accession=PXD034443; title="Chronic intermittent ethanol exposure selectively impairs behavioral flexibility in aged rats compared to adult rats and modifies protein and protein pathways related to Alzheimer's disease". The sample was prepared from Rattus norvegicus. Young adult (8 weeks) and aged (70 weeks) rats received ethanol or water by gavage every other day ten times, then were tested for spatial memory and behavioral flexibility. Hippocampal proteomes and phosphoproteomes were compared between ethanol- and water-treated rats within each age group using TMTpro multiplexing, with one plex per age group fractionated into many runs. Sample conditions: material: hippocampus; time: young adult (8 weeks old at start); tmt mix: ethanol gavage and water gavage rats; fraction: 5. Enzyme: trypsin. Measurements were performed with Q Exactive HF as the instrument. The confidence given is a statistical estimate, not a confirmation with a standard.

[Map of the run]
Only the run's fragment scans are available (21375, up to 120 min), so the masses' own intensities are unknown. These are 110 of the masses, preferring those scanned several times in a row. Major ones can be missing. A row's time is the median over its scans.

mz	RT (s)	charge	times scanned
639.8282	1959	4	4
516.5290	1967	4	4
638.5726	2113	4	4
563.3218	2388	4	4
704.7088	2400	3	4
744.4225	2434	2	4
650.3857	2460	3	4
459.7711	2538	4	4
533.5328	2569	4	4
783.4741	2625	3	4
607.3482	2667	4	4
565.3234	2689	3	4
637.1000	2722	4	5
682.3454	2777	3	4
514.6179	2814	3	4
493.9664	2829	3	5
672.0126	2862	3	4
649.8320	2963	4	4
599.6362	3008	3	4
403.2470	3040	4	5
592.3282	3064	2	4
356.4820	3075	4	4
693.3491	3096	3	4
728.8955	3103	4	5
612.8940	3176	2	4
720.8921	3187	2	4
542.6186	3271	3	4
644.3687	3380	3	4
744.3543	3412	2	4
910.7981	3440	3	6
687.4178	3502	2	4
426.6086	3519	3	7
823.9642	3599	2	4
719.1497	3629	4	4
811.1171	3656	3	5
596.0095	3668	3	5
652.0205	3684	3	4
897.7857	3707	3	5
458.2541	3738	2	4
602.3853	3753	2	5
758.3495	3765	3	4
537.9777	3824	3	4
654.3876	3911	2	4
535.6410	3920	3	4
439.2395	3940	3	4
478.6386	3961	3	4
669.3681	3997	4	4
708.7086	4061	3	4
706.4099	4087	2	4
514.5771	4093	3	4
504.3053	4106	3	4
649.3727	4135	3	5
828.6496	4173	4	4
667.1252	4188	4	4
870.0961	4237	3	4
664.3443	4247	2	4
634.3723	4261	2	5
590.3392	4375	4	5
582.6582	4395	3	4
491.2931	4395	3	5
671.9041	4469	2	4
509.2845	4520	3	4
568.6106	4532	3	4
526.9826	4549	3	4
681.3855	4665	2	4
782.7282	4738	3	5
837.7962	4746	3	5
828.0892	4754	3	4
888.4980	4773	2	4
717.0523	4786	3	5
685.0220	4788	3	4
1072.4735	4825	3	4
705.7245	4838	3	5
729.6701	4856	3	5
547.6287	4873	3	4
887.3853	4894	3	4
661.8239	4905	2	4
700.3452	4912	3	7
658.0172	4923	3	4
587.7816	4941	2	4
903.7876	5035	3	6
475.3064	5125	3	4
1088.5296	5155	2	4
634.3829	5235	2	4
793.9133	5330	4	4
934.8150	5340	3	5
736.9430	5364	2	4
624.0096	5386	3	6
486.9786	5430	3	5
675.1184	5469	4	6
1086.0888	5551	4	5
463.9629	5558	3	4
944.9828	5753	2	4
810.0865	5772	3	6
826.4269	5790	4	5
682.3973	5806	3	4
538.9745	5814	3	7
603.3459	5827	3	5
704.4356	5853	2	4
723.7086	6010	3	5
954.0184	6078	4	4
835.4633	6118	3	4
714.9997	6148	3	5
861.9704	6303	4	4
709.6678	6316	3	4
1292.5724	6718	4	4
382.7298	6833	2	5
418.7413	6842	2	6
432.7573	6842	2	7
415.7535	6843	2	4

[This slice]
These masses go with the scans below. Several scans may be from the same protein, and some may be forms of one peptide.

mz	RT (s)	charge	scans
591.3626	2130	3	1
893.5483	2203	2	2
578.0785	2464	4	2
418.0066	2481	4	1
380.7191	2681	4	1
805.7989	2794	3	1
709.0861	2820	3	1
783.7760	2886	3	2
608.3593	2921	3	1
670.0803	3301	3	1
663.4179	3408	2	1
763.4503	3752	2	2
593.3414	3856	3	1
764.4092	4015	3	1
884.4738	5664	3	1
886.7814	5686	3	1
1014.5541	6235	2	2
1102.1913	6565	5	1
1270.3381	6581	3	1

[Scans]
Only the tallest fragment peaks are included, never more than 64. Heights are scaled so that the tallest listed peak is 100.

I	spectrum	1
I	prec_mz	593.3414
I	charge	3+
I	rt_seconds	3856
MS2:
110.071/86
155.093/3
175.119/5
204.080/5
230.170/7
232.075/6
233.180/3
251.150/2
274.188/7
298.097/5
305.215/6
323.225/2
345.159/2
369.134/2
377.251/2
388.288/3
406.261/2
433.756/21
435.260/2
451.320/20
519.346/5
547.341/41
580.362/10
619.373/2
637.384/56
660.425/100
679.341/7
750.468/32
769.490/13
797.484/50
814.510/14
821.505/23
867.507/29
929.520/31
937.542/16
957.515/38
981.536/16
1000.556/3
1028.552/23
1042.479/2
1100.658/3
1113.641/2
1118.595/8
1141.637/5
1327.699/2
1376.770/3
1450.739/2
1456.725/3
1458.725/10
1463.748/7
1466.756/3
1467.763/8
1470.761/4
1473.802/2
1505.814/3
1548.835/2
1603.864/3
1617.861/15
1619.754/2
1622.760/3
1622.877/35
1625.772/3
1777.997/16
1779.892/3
Best hit: [+304.2071]-EILHC[+57.0215]ALGEK[+304.2071]
How sure: 0.99
From: A-kinase anchor protein SPHKAP (Sphkap, P0C6C0)
Fragment assignments: 451.320 (y1 +K[+304.2071]), 580.362 (y2 +E), 637.384 (y3 +G), 750.468 (y4 +L), 821.505 (y5 +A), 981.536 (y6 +C[+57.0215]), 1118.595 (y7 +H), 547.341 (b2 +[+304.2071]-EI), 660.425 (b3 +L), 797.484 (b4 +H), 957.515 (b5 +C[+57.0215]), 1028.552 (b6 +A), 1141.637 (b7 +L), 1327.699 (b9 +GE), 619.373 (y3-H2O), 406.261 (a1), 519.346 (a2), 769.490 (a4), 929.520 (a5), 1000.556 (a6), 1113.641 (a7), 204.080 (int C[+57.0215]A-CO), 232.075 (int C[+57.0215]A), 251.150 (int LH), 298.097 (int HC[+57.0215]), 345.159 (int C[+57.0215]AL), 369.134 (int HC[+57.0215]A), 110.071 (imm. H), 305.215 (tag ion)
Apparently also in the isolation window: [+304.2071]-K[+304.2071]FTDFEEVR (3+, m/z 593.67): 175.119 (y1), 274.188 (y2), 679.341 (y5), 1042.479 (y8), 1100.658 (b4), 1376.770 (b6), 1505.814 (b7)

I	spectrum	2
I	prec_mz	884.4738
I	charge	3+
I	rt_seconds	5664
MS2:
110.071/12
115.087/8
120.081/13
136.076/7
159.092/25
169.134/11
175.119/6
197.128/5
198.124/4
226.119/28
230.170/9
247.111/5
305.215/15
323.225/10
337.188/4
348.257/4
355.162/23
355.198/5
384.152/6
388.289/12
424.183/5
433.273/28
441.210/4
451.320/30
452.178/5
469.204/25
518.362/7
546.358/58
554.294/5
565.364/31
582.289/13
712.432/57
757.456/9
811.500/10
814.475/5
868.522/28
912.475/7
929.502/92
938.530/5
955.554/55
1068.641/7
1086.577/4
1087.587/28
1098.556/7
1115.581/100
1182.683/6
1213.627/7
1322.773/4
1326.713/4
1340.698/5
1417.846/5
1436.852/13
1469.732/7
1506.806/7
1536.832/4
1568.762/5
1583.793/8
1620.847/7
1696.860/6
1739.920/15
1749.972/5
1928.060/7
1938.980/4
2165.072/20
Best hit: [+304.2071]-QLPNGDWPQENISGVFNK[+304.2071]
How sure: 0.99
From: Lanosterol synthase (Lss, P48450)
Fragment assignments: 451.320 (y1 +K[+304.2071]), 565.364 (y2 +N), 712.432 (y3 +F), 811.500 (y4 +V), 868.522 (y5 +G), 955.554 (y6 +S), 1068.641 (y7 +I), 1182.683 (y8 +N), 1536.832 (y11 +PQE), 433.273 (b1 +[+304.2071]-Q), 546.358 (b2 +L), 757.456 (b4 +PN), 814.475 (b5 +G), 929.502 (b6 +D), 1115.581 (b7 +W), 1340.698 (b9 +PQ), 1469.732 (b10 +E), 1583.793 (b11 +N), 1696.860 (b12 +I), 938.530 (y6-NH3), 912.475 (b6-NH3), 1098.556 (b7-NH3), 518.362 (a2), 1087.587 (a7), 198.124 (int PQ-CO), 226.119 (int PQ), 355.162 (int PQE), 384.152 (int PNGD), 469.204 (int PQEN), 582.289 (int PQENI), 120.081 (imm. F), 159.092 (imm. W), 305.215 (tag ion)

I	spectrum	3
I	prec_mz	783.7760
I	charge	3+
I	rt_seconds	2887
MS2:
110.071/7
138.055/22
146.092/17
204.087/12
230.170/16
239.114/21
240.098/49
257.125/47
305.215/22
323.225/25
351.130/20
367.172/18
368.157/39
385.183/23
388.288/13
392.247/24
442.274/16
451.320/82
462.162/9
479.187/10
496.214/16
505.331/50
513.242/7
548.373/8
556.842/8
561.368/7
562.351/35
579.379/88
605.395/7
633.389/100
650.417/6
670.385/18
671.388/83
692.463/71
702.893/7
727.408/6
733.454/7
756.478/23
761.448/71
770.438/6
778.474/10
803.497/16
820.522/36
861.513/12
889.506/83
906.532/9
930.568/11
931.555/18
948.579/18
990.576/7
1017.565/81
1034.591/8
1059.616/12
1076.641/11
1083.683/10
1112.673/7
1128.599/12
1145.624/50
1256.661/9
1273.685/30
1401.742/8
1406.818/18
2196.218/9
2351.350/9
Best hit: [+304.2071]-SLQQQQQQQQQLQK[+304.2071]
How sure: 0.99
From: a variant or close relative of Misshapen-like kinase 1 (Mink1, F1LP90)
Fragment assignments: 451.320 (y1 +K[+304.2071]), 579.379 (y2 +Q), 692.463 (y3 +L), 820.522 (y4 +Q), 948.579 (y5 +Q), 1076.641 (y6 +Q), 392.247 (b1 +[+304.2071]-S), 505.331 (b2 +L), 633.389 (b3 +Q), 761.448 (b4 +Q), 889.506 (b5 +Q), 1017.565 (b6 +Q), 1145.624 (b7 +Q), 1273.685 (b8 +Q), 1401.742 (b9 +Q), 561.368 (y2-H2O), 562.351 (y2-NH3), 803.497 (y4-NH3), 931.555 (y5-NH3), 1059.616 (y6-NH3), 1128.599 (b7-NH3), 1256.661 (b8-NH3), 605.395 (a3), 733.454 (a4), 861.513 (a5), 257.125 (int QQ), 385.183 (int QQQ), 513.242 (int QQQQ), 305.215 (tag ion)

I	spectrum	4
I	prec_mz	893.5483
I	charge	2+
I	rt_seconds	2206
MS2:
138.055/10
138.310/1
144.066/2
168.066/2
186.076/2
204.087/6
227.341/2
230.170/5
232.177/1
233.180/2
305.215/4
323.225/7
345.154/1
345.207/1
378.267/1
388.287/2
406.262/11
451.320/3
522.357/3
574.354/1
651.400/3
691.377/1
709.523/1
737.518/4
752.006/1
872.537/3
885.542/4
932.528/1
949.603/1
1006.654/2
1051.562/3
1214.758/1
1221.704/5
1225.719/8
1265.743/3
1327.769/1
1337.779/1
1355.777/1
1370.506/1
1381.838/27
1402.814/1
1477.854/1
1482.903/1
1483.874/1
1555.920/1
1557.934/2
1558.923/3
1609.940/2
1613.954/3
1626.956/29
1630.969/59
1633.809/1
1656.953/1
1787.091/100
Best hit: [+304.2071]-TPAK[+304.2071]EEAK[+304.2071]
How sure: 0.90
From: Neurofilament heavy polypeptide (Nefh, P16884)
Fragment assignments: 451.320 (y1 +K[+304.2071]), 522.357 (y2 +A), 651.400 (y3 +E), 406.262 (b1 +[+304.2071]-T), 574.354 (b3 +PA), 1006.654 (b4 +K[+304.2071]), 378.267 (a1), 305.215 (tag ion)

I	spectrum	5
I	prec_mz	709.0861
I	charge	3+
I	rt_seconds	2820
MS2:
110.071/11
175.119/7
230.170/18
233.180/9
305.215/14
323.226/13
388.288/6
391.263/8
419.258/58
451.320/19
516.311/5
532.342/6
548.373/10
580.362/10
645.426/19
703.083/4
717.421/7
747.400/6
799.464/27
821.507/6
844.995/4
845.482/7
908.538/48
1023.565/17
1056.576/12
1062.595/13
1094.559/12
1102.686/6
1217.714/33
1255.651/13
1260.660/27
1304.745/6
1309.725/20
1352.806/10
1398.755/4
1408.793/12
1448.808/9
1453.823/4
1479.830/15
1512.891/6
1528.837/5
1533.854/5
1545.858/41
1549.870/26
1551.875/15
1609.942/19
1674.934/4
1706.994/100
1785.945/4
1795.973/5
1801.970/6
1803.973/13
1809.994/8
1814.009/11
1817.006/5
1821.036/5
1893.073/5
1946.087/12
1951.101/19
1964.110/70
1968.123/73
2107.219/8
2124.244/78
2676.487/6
Best hit: [+304.2071]-NPPGK[+304.2071]DSLQEK[+304.2071]
How sure: 0.99
From: Cell cycle control protein 50A (Tmem30a, Q6AY41)
Fragment assignments: 451.320 (y1 +K[+304.2071]), 580.362 (y2 +E), 821.507 (y4 +LQ), 908.538 (y5 +S), 1023.565 (y6 +D), 1512.891 (y8 +GK[+304.2071]), 1609.942 (y9 +P), 1706.994 (y10 +P), 419.258 (b1 +[+304.2071]-N), 516.311 (b2 +P), 1102.686 (b5 +PGK[+304.2071]), 1217.714 (b6 +D), 1304.745 (b7 +S), 1674.934 (b10 +LQE), 844.995 (y10-H2O(2+)), 845.482 (y10-NH3(2+)), 391.263 (a1), 703.083 (parent-H2O(3+)), 799.464 (int PPGK[+304.2071]D), 305.215 (tag ion)

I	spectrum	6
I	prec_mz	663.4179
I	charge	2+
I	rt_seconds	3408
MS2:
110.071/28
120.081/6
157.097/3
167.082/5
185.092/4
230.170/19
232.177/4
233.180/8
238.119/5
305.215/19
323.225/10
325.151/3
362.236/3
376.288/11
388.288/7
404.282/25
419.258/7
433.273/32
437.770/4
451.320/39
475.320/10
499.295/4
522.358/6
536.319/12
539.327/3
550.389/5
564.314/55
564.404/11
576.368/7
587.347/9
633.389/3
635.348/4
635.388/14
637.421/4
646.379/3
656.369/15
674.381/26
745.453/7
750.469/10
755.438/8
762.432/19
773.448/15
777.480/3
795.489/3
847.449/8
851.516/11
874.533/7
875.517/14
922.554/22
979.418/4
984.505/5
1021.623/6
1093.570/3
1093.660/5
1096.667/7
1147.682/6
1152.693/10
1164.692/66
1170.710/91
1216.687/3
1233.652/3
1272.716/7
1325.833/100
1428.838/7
Best hit: [+304.2071]-VATGELK[+304.2071]
How sure: 0.99
From: Histone deacetylase 4 (Hdac4, Q99P99)
Fragment assignments: 451.320 (y1 +K[+304.2071]), 564.404 (y2 +L), 750.469 (y4 +GE), 851.516 (y5 +T), 922.554 (y6 +A), 404.282 (b1 +[+304.2071]-V), 475.320 (b2 +A), 576.368 (b3 +T), 633.389 (b4 +G), 762.432 (b5 +E), 875.517 (b6 +L), 376.288 (a1), 1325.833 (parent), 305.215 (tag ion)

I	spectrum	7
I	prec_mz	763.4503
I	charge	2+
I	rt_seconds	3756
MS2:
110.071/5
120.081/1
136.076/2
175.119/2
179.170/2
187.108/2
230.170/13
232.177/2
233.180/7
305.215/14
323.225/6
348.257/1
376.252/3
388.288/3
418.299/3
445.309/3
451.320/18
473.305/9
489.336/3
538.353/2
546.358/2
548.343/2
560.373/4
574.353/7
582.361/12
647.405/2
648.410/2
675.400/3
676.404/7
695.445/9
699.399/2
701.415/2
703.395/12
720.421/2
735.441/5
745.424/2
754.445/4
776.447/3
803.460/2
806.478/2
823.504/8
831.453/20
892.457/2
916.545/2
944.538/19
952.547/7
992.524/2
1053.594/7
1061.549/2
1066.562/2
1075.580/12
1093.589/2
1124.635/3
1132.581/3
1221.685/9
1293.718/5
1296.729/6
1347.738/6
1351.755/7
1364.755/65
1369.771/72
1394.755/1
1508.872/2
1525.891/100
Best hit: [+304.2071]-PATEQLMK[+304.2071]
How sure: 0.99
From: a variant or close relative of Misshapen-like kinase 1 (Mink1, F1LP90)
Fragment assignments: 451.320 (y1 +K[+304.2071]), 582.361 (y2 +M), 695.445 (y3 +L), 823.504 (y4 +Q), 952.547 (y5 +E), 1053.594 (y6 +T), 1124.635 (y7 +A), 473.305 (b2 +[+304.2071]-PA), 574.353 (b3 +T), 703.395 (b4 +E), 831.453 (b5 +Q), 944.538 (b6 +L), 1075.580 (b7 +M), 806.478 (y4-NH3), 445.309 (a2), 546.358 (a3), 675.400 (a4), 803.460 (a5), 916.545 (a6), 754.445 (parent-H2O(2+)), 1525.891 (parent), 305.215 (tag ion)

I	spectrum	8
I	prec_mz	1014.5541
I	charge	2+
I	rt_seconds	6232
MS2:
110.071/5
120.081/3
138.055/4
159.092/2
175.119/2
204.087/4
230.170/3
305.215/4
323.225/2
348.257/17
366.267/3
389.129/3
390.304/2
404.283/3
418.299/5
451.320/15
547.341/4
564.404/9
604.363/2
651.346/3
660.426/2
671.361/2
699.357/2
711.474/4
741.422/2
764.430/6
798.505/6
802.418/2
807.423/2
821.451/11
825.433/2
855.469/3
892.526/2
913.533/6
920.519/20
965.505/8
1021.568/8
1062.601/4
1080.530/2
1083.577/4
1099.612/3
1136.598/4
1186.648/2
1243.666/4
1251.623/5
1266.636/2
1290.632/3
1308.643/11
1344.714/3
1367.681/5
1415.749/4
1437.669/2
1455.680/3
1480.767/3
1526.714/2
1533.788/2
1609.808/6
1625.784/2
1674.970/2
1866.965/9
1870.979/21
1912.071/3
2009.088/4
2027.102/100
Best hit: [+304.2071]-IEITSVDLFLGSESGR selected as M+1
How sure: 0.90
From: Trafficking protein particle complex subunit 11 (Trappc11, D3ZHI8)
Fragment assignments: 175.119 (y1 +R), 965.505 (y9), 1080.530 (y10 +D), 1266.636 (y12 +SV), 1367.681 (y13 +T), 1480.767 (y14 +I), 1609.808 (y15 +E), 418.299 (b1 +[+304.2071]-I), 547.341 (b2 +E), 660.426 (b3 +I), 1062.601 (b7), 390.304 (a1), 2027.102 (parent), 120.081 (imm. F), 305.215 (tag ion)

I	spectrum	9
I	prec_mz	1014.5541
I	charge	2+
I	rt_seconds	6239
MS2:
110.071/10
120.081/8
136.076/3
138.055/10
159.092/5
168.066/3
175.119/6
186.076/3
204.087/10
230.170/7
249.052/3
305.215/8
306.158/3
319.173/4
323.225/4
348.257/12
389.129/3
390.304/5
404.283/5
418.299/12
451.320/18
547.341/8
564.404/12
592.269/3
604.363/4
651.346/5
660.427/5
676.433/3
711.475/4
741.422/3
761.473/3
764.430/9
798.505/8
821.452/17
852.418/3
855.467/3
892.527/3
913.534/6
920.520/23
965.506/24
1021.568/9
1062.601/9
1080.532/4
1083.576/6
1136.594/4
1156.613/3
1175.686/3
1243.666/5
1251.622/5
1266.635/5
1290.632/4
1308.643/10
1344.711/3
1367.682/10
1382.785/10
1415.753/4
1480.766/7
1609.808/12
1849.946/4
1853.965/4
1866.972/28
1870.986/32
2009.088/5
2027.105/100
Best hit: [+304.2071]-IEITSVDLFLGSESGR selected as M+1
How sure: 0.99
From: Trafficking protein particle complex subunit 11 (Trappc11, D3ZHI8)
Fragment assignments: 175.119 (y1 +R), 319.173 (y3 +SG), 592.269 (y6 +GSE), 852.418 (y8 +FL), 965.506 (y9 +L), 1080.532 (y10 +D), 1266.635 (y12 +SV), 1367.682 (y13 +T), 1480.766 (y14 +I), 1609.808 (y15 +E), 418.299 (b1 +[+304.2071]-I), 547.341 (b2 +E), 660.427 (b3 +I), 761.473 (b4 +T), 1062.601 (b7 +SVD), 1175.686 (b8 +L), 390.304 (a1), 2027.105 (parent), 120.081 (imm. F), 305.215 (tag ion)

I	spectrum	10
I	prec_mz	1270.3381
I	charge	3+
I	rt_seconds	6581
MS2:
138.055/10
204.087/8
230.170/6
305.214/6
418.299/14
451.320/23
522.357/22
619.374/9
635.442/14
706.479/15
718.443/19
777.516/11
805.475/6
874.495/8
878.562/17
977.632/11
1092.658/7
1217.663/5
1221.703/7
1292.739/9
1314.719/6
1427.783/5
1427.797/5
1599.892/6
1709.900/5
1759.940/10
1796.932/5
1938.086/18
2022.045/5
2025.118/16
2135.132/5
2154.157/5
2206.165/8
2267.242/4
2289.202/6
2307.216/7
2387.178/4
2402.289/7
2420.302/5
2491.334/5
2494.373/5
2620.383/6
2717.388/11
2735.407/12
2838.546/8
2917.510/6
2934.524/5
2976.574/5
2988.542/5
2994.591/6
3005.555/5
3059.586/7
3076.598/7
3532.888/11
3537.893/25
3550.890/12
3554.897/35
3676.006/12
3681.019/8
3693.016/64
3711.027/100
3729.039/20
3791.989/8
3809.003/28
Best hit: [+304.2071]-GRRPESH[+57.0215]APHVPNQPSEAAAHFYFELAK[+304.2071]
How sure: 0.15
Not ruled out: [+304.2071]-GRRPESHAPH[+57.0215]VPNQPSEAAAHFYFELAK[+304.2071], 0.10; [+304.2071]-GRRPESHAPHVPNQPSEAAAH[+57.0215]FYFELAK[+304.2071], 0.05
The site of the modification is ambiguous.
From: Zinc finger, SWIM-type containing 8 (Zswim8, A0A8I6B124), if the peptide is right
Fragment assignments for the leading candidate: 451.320 (y1 +K[+304.2071]), 522.357 (y2 +A), 635.442 (y3 +L), 1221.703 (y7), 1796.932 (b13), 2022.045 (b15 +QP), 2735.407 (b22), 2206.165 (y17-H2O), 2717.388 (b22-H2O), 3809.003 (parent), 305.214 (tag ion)

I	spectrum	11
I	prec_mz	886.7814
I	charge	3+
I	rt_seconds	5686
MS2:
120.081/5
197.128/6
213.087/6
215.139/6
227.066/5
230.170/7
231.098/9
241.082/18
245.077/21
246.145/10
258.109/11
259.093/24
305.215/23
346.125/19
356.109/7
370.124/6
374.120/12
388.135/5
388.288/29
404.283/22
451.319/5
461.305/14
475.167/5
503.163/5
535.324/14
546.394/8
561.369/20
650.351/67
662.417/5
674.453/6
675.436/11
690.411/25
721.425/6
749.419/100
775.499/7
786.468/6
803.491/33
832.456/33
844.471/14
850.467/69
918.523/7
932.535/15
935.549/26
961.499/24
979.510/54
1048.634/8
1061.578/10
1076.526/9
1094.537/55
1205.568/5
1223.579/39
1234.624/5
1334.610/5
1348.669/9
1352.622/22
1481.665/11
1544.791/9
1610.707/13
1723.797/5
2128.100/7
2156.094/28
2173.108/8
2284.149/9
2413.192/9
Best hit: [+304.2071]-VMDVTEDEEEEIK[+304.2071]QEIN
How sure: 0.99
From: Misshapen-like kinase 1 (Mink1, F1LP90)
Fragment assignments: 246.145 (y2 +IN), 935.549 (y5 +K[+304.2071]QE), 1048.634 (y6 +I), 404.283 (b1 +[+304.2071]-V), 535.324 (b2 +M), 650.351 (b3 +D), 749.419 (b4 +V), 850.467 (b5 +T), 979.510 (b6 +E), 1094.537 (b7 +D), 1223.579 (b8 +E), 1352.622 (b9 +E), 1481.665 (b10 +E), 1610.707 (b11 +E), 1723.797 (b12 +I), 2156.094 (b13 +K[+304.2071]), 2284.149 (b14 +Q), 2413.192 (b15 +E), 918.523 (y5-NH3), 832.456 (b5-H2O), 961.499 (b6-H2O), 1076.526 (b7-H2O), 1205.568 (b8-H2O), 1334.610 (b9-H2O), 721.425 (a4), 2128.100 (a13), 213.087 (int TE-H2O), 227.066 (int ED-H2O), 231.098 (int TE), 241.082 (int EE-H2O), 245.077 (int ED), 258.109 (int QE), 259.093 (int EE), 346.125 (int TED), 356.109 (int EDE-H2O), 370.124 (int EEE-H2O), 374.120 (int EDE), 388.135 (int EEE), 475.167 (int TEDE), 503.163 (int EDEE), 546.394 (int IK[+304.2071]), 561.369 (int K[+304.2071]Q), 674.453 (int IK[+304.2071]Q), 675.436 (int EIK[+304.2071]), 690.411 (int K[+304.2071]QE), 803.491 (int EIK[+304.2071]Q), 305.215 (tag ion)

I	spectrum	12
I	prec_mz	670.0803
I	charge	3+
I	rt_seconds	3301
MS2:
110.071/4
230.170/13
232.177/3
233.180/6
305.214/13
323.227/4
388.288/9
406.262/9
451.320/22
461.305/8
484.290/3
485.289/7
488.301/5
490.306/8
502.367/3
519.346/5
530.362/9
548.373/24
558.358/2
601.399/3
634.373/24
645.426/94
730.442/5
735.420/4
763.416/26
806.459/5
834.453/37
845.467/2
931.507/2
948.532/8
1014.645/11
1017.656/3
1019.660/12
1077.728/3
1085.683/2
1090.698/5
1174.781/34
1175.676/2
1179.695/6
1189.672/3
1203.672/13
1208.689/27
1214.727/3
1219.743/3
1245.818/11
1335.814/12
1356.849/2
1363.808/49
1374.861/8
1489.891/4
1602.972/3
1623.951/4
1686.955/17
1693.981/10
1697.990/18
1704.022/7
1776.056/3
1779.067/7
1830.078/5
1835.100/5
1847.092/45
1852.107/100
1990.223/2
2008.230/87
Best hit: [+304.2071]-TLDEAPK[+304.2071]PPK[+304.2071]
How sure: 0.99
From: Misshapen-like kinase 1 (Mink1, F1LP90)
Fragment assignments: 451.320 (y1 +K[+304.2071]), 548.373 (y2 +P), 645.426 (y3 +P), 1077.728 (y4 +K[+304.2071]), 1174.781 (y5 +P), 1245.818 (y6 +A), 1374.861 (y7 +E), 1489.891 (y8 +D), 1602.972 (y9 +L), 406.262 (b1 +[+304.2071]-T), 519.346 (b2 +L), 634.373 (b3 +D), 763.416 (b4 +E), 834.453 (b5 +A), 931.507 (b6 +P), 1363.808 (b7 +K[+304.2071]), 530.362 (y2-H2O), 1356.849 (y7-H2O), 735.420 (a4), 806.459 (a5), 1335.814 (a7), 2008.230 (parent), 601.399 (int APK[+304.2071]), 730.442 (int EAPK[+304.2071]), 305.214 (tag ion)

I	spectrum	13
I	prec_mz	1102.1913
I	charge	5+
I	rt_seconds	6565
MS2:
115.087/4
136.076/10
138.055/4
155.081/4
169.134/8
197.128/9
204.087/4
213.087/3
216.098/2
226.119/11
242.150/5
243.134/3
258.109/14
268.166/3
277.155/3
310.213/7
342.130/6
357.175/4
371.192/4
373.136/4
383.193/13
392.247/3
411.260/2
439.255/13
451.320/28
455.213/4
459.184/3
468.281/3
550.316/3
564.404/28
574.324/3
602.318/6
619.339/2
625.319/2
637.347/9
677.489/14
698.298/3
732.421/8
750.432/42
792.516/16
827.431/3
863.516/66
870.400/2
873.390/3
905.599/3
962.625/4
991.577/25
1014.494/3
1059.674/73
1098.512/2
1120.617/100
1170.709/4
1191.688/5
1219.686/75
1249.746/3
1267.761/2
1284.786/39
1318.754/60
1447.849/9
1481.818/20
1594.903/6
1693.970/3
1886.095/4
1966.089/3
Best hit: no confident match

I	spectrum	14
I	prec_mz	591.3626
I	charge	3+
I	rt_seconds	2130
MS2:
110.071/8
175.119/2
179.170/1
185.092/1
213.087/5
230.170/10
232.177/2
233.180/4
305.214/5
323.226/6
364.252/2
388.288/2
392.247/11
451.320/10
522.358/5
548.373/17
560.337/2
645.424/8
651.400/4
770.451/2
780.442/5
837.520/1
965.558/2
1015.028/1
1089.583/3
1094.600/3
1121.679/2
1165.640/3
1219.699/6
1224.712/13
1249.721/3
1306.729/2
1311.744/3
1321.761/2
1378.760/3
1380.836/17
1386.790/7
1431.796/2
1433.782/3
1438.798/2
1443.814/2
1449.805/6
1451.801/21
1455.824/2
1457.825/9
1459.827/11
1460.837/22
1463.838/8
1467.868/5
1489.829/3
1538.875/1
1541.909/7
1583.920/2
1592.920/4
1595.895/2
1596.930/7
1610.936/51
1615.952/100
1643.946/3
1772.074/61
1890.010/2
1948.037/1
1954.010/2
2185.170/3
Best hit: [+304.2071]-SPAK[+304.2071]EEAK[+304.2071]
How sure: 0.90
From: Neurofilament heavy polypeptide (Nefh, P16884)
Fragment assignments: 451.320 (y1 +K[+304.2071]), 522.358 (y2 +A), 651.400 (y3 +E), 780.442 (y4 +E), 1380.836 (y7 +PAK[+304.2071]), 392.247 (b1 +[+304.2071]-S), 560.337 (b3 +PA), 1121.679 (b5 +K[+304.2071]E), 1321.761 (b7 +EA), 364.252 (a1), 1772.074 (parent), 305.214 (tag ion)

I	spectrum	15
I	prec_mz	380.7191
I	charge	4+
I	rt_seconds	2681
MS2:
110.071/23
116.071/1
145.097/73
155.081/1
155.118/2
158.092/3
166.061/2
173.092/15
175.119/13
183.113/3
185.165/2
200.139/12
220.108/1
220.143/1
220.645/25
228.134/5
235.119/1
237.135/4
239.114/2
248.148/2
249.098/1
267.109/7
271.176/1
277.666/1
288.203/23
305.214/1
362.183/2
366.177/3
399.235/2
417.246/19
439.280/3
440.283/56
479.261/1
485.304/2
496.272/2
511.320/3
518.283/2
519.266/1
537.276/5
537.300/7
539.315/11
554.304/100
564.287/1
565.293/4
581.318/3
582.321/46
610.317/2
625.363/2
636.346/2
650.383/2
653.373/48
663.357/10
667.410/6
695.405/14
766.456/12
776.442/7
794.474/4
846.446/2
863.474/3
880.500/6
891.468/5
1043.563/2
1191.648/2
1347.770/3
Best hit: [+304.2071]-TAYNLVHELR
How sure: 0.99
From: Trafficking protein particle complex subunit 11 (Trappc11, D3ZHI8)
Fragment assignments: 175.119 (y1 +R), 288.203 (y2 +L), 417.246 (y3 +E), 554.304 (y4 +H), 653.373 (y5 +V), 766.456 (y6 +L), 880.500 (y7 +N), 1043.563 (y8 +Y), 158.092 (y1-NH3), 271.176 (y2-NH3), 399.235 (y3-H2O), 537.276 (y4-NH3), 636.346 (y5-NH3), 863.474 (y7-NH3), 200.139 (int NL-CO), 228.134 (int NL), 237.135 (int VH), 239.114 (int HE-CO), 249.098 (int HE-H2O), 267.109 (int HE), 366.177 (int VHE), 479.261 (int LVHE), 110.071 (imm. H), 305.214 (tag ion)

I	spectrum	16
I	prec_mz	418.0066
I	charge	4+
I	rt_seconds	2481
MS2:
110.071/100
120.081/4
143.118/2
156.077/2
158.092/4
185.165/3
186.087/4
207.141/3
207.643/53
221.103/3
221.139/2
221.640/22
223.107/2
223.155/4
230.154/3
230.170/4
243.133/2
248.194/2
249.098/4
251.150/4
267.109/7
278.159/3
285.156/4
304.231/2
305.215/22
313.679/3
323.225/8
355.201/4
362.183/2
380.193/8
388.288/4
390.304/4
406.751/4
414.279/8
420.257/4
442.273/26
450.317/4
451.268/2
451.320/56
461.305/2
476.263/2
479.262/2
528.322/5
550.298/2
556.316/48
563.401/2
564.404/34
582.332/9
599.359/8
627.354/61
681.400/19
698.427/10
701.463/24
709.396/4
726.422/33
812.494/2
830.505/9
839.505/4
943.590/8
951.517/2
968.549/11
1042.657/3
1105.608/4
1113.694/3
Best hit: [+304.2071]-HNAVIEHLK[+304.2071]
How sure: 0.99
From: Bromodomain PHD finger transcription factor (Bptf, A0A8I5ZVH2)
Fragment assignments: 451.320 (y1 +K[+304.2071]), 564.404 (y2 +L), 701.463 (y3 +H), 830.505 (y4 +E), 943.590 (y5 +I), 1042.657 (y6 +V), 1113.694 (y7 +A), 442.273 (b1 +[+304.2071]-H), 221.640 (b1(2+)), 556.316 (b2 +N), 627.354 (b3 +A), 726.422 (b4 +V), 839.505 (b5 +I), 420.257 (b5(2+)), 968.549 (b6 +E), 1105.608 (b7 +H), 812.494 (y4-H2O), 406.751 (y4-H2O(2+)), 709.396 (b4-NH3), 355.201 (b4-NH3(2+)), 951.517 (b6-NH3), 476.263 (b6-NH3(2+)), 414.279 (a1), 528.322 (a2), 599.359 (a3), 698.427 (a4), 158.092 (int NA-CO), 186.087 (int NA), 223.155 (int HL-CO), 243.133 (int IE), 249.098 (int EH-H2O), 251.150 (int HL), 267.109 (int EH), 285.156 (int NAV), 362.183 (int IEH-H2O), 380.193 (int IEH), 479.262 (int VIEH), 110.071 (imm. H), 305.215 (tag ion)

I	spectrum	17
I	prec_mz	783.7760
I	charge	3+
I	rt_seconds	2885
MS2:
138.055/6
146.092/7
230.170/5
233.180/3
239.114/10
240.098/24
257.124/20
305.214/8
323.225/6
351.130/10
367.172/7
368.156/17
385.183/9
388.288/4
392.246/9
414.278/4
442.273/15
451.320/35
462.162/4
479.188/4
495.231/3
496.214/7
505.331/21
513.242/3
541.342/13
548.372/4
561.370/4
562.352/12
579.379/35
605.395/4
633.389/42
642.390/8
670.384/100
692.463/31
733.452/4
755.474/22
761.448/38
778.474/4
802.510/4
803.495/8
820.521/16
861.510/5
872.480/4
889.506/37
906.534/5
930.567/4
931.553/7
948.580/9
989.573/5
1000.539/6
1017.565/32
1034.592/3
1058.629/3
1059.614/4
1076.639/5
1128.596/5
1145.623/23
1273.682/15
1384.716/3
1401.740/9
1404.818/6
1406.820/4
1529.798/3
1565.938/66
Same precursor as scan 3 and at about the same time. Recurring here: scan 3's b8, b9, y1, y2, y3, y4, y5 and y6.
Best hit: [+304.2071]-SLQQQQQQQQQLQK[+304.2071]
How sure: 0.99
From: a variant or close relative of Misshapen-like kinase 1 (Mink1, F1LP90)
Fragment assignments: 451.320 (y1 +K[+304.2071]), 579.379 (y2 +Q), 692.463 (y3 +L), 820.521 (y4 +Q), 948.580 (y5 +Q), 1076.639 (y6 +Q), 392.246 (b1 +[+304.2071]-S), 505.331 (b2 +L), 633.389 (b3 +Q), 761.448 (b4 +Q), 889.506 (b5 +Q), 1017.565 (b6 +Q), 1145.623 (b7 +Q), 1273.682 (b8 +Q), 1401.740 (b9 +Q), 1529.798 (b10 +Q), 561.370 (y2-H2O), 562.352 (y2-NH3), 802.510 (y4-H2O), 803.495 (y4-NH3), 931.553 (y5-NH3), 1059.614 (y6-NH3), 872.480 (b5-NH3), 1000.539 (b6-NH3), 1128.596 (b7-NH3), 1384.716 (b9-NH3), 605.395 (a3), 733.452 (a4), 861.510 (a5), 989.573 (a6), 257.124 (int QQ), 385.183 (int QQQ), 513.242 (int QQQQ), 305.214 (tag ion)

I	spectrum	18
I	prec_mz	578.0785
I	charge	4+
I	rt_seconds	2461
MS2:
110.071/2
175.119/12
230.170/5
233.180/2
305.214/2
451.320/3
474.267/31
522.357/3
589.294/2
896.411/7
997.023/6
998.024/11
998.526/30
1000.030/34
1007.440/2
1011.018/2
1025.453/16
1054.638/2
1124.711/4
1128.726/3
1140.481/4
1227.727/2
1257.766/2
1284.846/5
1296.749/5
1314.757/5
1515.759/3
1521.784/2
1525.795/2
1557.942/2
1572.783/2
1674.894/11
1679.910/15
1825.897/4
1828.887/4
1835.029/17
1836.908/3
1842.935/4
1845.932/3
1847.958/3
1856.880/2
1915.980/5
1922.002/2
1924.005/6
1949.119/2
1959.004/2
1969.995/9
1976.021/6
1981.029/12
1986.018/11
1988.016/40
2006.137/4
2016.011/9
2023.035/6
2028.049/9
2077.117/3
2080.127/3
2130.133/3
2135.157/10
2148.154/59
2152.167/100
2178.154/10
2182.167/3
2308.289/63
Best hit: [+304.2071]-K[+304.2071]K[+304.2071]DEGSYDLGER
How sure: 0.99
From: Syndecan-2 (Sdc2, P34900)
Fragment assignments: 175.119 (y1 +R), 474.267 (y4 +LGE), 589.294 (y5 +D), 896.411 (y8 +GSY), 1025.453 (y9 +E), 1140.481 (y10 +D), 1572.783 (y11 +K[+304.2071]), 1284.846 (b3 +[+304.2071]-K[+304.2071]K[+304.2071]D), 1557.942 (b6 +EGS), 1949.119 (b9 +YDL), 2006.137 (b10 +G), 1007.440 (y9-H2O), 305.214 (tag ion)

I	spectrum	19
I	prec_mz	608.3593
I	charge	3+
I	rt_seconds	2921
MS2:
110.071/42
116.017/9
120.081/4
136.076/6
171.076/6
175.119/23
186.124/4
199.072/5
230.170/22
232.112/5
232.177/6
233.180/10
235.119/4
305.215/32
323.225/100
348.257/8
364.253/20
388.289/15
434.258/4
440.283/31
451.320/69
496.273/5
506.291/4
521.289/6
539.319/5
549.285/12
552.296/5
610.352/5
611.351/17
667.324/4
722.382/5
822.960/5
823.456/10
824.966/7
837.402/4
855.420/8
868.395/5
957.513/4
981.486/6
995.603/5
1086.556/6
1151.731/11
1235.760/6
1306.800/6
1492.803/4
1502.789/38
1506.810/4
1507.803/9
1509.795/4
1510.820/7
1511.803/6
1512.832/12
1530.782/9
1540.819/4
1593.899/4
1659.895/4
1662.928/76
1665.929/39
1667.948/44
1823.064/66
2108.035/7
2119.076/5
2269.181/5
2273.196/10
Best hit: [+304.2071]-K[+304.2071]EQLQALNDR
How sure: 0.70
From: Neurofilament heavy polypeptide (Nefh, P16884), if the peptide is right
Fragment assignments: 175.119 (y1 +R), 957.513 (y8), 1086.556 (y9 +E), 1235.760 (b5), 1306.800 (b6 +A), 1823.064 (parent), 305.215 (tag ion)

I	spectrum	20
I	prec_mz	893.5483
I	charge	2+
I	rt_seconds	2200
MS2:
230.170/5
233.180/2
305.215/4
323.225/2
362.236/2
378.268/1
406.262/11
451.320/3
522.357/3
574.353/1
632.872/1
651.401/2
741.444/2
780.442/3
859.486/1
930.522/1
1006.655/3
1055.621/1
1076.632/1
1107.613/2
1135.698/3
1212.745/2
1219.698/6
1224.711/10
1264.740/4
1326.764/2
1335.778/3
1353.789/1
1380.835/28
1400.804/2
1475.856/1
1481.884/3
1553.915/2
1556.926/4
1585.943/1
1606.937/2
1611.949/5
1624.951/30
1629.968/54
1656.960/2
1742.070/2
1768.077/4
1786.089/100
Same precursor as scan 4 and at about the same time. The peaks in common include that scan's b1, b3, b4, y1, y2 and y3.
Best hit: [+304.2071]-TPAK[+304.2071]EEAK[+304.2071]
How sure: 0.99
From: Neurofilament heavy polypeptide (Nefh, P16884)
Fragment assignments: 451.320 (y1 +K[+304.2071]), 522.357 (y2 +A), 651.401 (y3 +E), 780.442 (y4 +E), 1212.745 (y5 +K[+304.2071]), 1380.835 (y7 +PA), 406.262 (b1 +[+304.2071]-T), 574.353 (b3 +PA), 1006.655 (b4 +K[+304.2071]), 1135.698 (b5 +E), 1264.740 (b6 +E), 632.872 (b6(2+)), 1335.778 (b7 +A), 378.268 (a1), 1786.089 (parent), 859.486 (int PAK[+304.2071]EE), 930.522 (int PAK[+304.2071]EEA), 305.215 (tag ion)

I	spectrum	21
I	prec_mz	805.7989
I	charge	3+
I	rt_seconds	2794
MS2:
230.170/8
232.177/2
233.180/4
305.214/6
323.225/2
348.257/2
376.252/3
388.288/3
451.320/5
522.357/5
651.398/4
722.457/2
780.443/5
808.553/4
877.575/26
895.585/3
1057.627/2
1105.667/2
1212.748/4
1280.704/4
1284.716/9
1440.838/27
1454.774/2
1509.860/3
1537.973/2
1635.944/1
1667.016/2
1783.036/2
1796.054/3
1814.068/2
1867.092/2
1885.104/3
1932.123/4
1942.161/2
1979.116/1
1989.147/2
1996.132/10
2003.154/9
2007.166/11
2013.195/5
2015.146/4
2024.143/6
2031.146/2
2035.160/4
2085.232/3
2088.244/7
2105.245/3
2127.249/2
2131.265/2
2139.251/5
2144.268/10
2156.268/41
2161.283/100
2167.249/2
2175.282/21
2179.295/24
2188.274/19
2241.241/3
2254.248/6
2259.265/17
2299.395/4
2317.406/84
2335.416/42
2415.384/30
Best hit: [+304.2071]-AK[+304.2071]S[+79.9663]PMK[+304.2071]EEAK[+304.2071]
How sure: 0.98
From: Neurofilament heavy polypeptide (Nefh, P16884)
Fragment assignments: 451.320 (y1 +K[+304.2071]), 522.357 (y2 +A), 651.398 (y3 +E), 780.443 (y4 +E), 1212.748 (y5 +K[+304.2071]), 1440.838 (y7 +PM), 376.252 (b1 +[+304.2071]-A), 808.553 (b2 +K[+304.2071]), 1635.944 (b6), 1509.860 (y8-H3PO4), 1942.161 (y9-H3PO4), 877.575 (b3-H3PO4), 1105.667 (b5-H3PO4), 1537.973 (b6-H3PO4), 1667.016 (b7-H3PO4), 1796.054 (b8-H3PO4), 1867.092 (b9-H3PO4), 348.257 (a1), 2415.384 (parent), 305.214 (tag ion)

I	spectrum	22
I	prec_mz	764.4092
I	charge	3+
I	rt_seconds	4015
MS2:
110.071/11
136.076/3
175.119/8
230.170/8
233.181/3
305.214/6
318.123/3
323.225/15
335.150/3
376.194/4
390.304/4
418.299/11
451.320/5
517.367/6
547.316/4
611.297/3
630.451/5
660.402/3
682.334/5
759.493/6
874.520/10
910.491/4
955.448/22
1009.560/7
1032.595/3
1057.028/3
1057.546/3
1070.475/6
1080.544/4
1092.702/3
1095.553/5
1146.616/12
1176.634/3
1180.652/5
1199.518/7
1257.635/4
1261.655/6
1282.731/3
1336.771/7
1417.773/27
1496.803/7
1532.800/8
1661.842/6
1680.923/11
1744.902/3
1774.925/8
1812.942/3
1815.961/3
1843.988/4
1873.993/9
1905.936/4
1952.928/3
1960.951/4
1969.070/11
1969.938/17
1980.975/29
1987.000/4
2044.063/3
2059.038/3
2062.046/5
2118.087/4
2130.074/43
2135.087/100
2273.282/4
Best hit: [+304.2071]-GNALK[+304.2071]EDC[+57.0215]IAYIC[+57.0215]R
How sure: 0.99
From: Misshapen-like kinase 1 (Mink1, F1LP90)
Fragment assignments: 175.119 (y1 +R), 335.150 (y2 +C[+57.0215]), 611.297 (y4 +YI), 682.334 (y5 +A), 955.448 (y7 +C[+57.0215]I), 1070.475 (y8 +D), 1199.518 (y9 +E), 1744.902 (y11 +LK[+304.2071]), 547.316 (b3 +[+304.2071]-GNA), 660.402 (b4 +L), 1092.702 (b5 +K[+304.2071]), 1336.771 (b7 +ED), 1496.803 (b8 +C[+57.0215]), 1680.923 (b10 +IA), 1843.988 (b11 +Y), 318.123 (y2-NH3), 136.076 (imm. Y), 305.214 (tag ion)

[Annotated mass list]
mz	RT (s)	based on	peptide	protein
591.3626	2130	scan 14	[+304.2071]-SPAK[+304.2071]EEAK[+304.2071]	Nefh
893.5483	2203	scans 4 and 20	[+304.2071]-TPAK[+304.2071]EEAK[+304.2071]	Nefh
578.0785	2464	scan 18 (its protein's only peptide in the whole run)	[+304.2071]-K[+304.2071]K[+304.2071]DEGSYDLGER	Sdc2 (rests on one peptide)
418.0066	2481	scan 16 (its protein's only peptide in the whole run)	[+304.2071]-HNAVIEHLK[+304.2071]	Bptf (rests on one peptide)
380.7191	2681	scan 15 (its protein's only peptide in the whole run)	[+304.2071]-TAYNLVHELR	Trappc11 (rests on one peptide)
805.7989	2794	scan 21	[+304.2071]-AK[+304.2071]S[+79.9663]PMK[+304.2071]EEAK[+304.2071]	Nefh
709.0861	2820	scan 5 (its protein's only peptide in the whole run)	[+304.2071]-NPPGK[+304.2071]DSLQEK[+304.2071]	Tmem30a (rests on one peptide)
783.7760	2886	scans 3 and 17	[+304.2071]-SLQQQQQQQQQLQK[+304.2071]	a variant or close relative of Mink1
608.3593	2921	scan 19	[+304.2071]-K[+304.2071]EQLQALNDR (uncertain)	Nefh, if the peptide is right
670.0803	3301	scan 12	[+304.2071]-TLDEAPK[+304.2071]PPK[+304.2071]	Mink1
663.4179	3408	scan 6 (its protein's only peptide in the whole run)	[+304.2071]-VATGELK[+304.2071]	Hdac4 (rests on one peptide)
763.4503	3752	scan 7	[+304.2071]-PATEQLMK[+304.2071]	a variant or close relative of Mink1
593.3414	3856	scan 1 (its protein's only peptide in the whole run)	[+304.2071]-EILHC[+57.0215]ALGEK[+304.2071]	Sphkap (rests on one peptide)
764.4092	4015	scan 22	[+304.2071]-GNALK[+304.2071]EDC[+57.0215]IAYIC[+57.0215]R	Mink1
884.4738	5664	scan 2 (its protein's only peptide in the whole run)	[+304.2071]-QLPNGDWPQENISGVFNK[+304.2071]	Lss (rests on one peptide)
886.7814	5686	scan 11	[+304.2071]-VMDVTEDEEEEIK[+304.2071]QEIN	Mink1
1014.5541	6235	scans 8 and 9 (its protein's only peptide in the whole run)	[+304.2071]-IEITSVDLFLGSESGR selected as M+1	Trappc11 (rests on one peptide)
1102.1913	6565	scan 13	unknown	-
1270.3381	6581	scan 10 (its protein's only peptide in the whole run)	[+304.2071]-GRRPESH[+57.0215]APHVPNQPSEAAAHFYFELAK[+304.2071] (only a guess)	Zswim8, if the peptide is right (rests on one peptide)

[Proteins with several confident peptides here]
- Scans 3, 7, 11, 12, 17 and 22: 5 peptides of Misshapen-like kinase 1 (Mink1, F1LP90) or of its close relatives.
- Scans 4, 14, 20 and 21: 3 peptides of Neurofilament heavy polypeptide (Nefh, P16884). These scans cover residues 806-815, 832-839 and 852-859 of its 1072 residues. Scan 19 may belong here too.
- Scans 8, 9 and 15: 2 peptides of Trafficking protein particle complex subunit 11 (Trappc11, D3ZHI8). These scans cover residues 249-258 and 682-697 of its 1193 residues.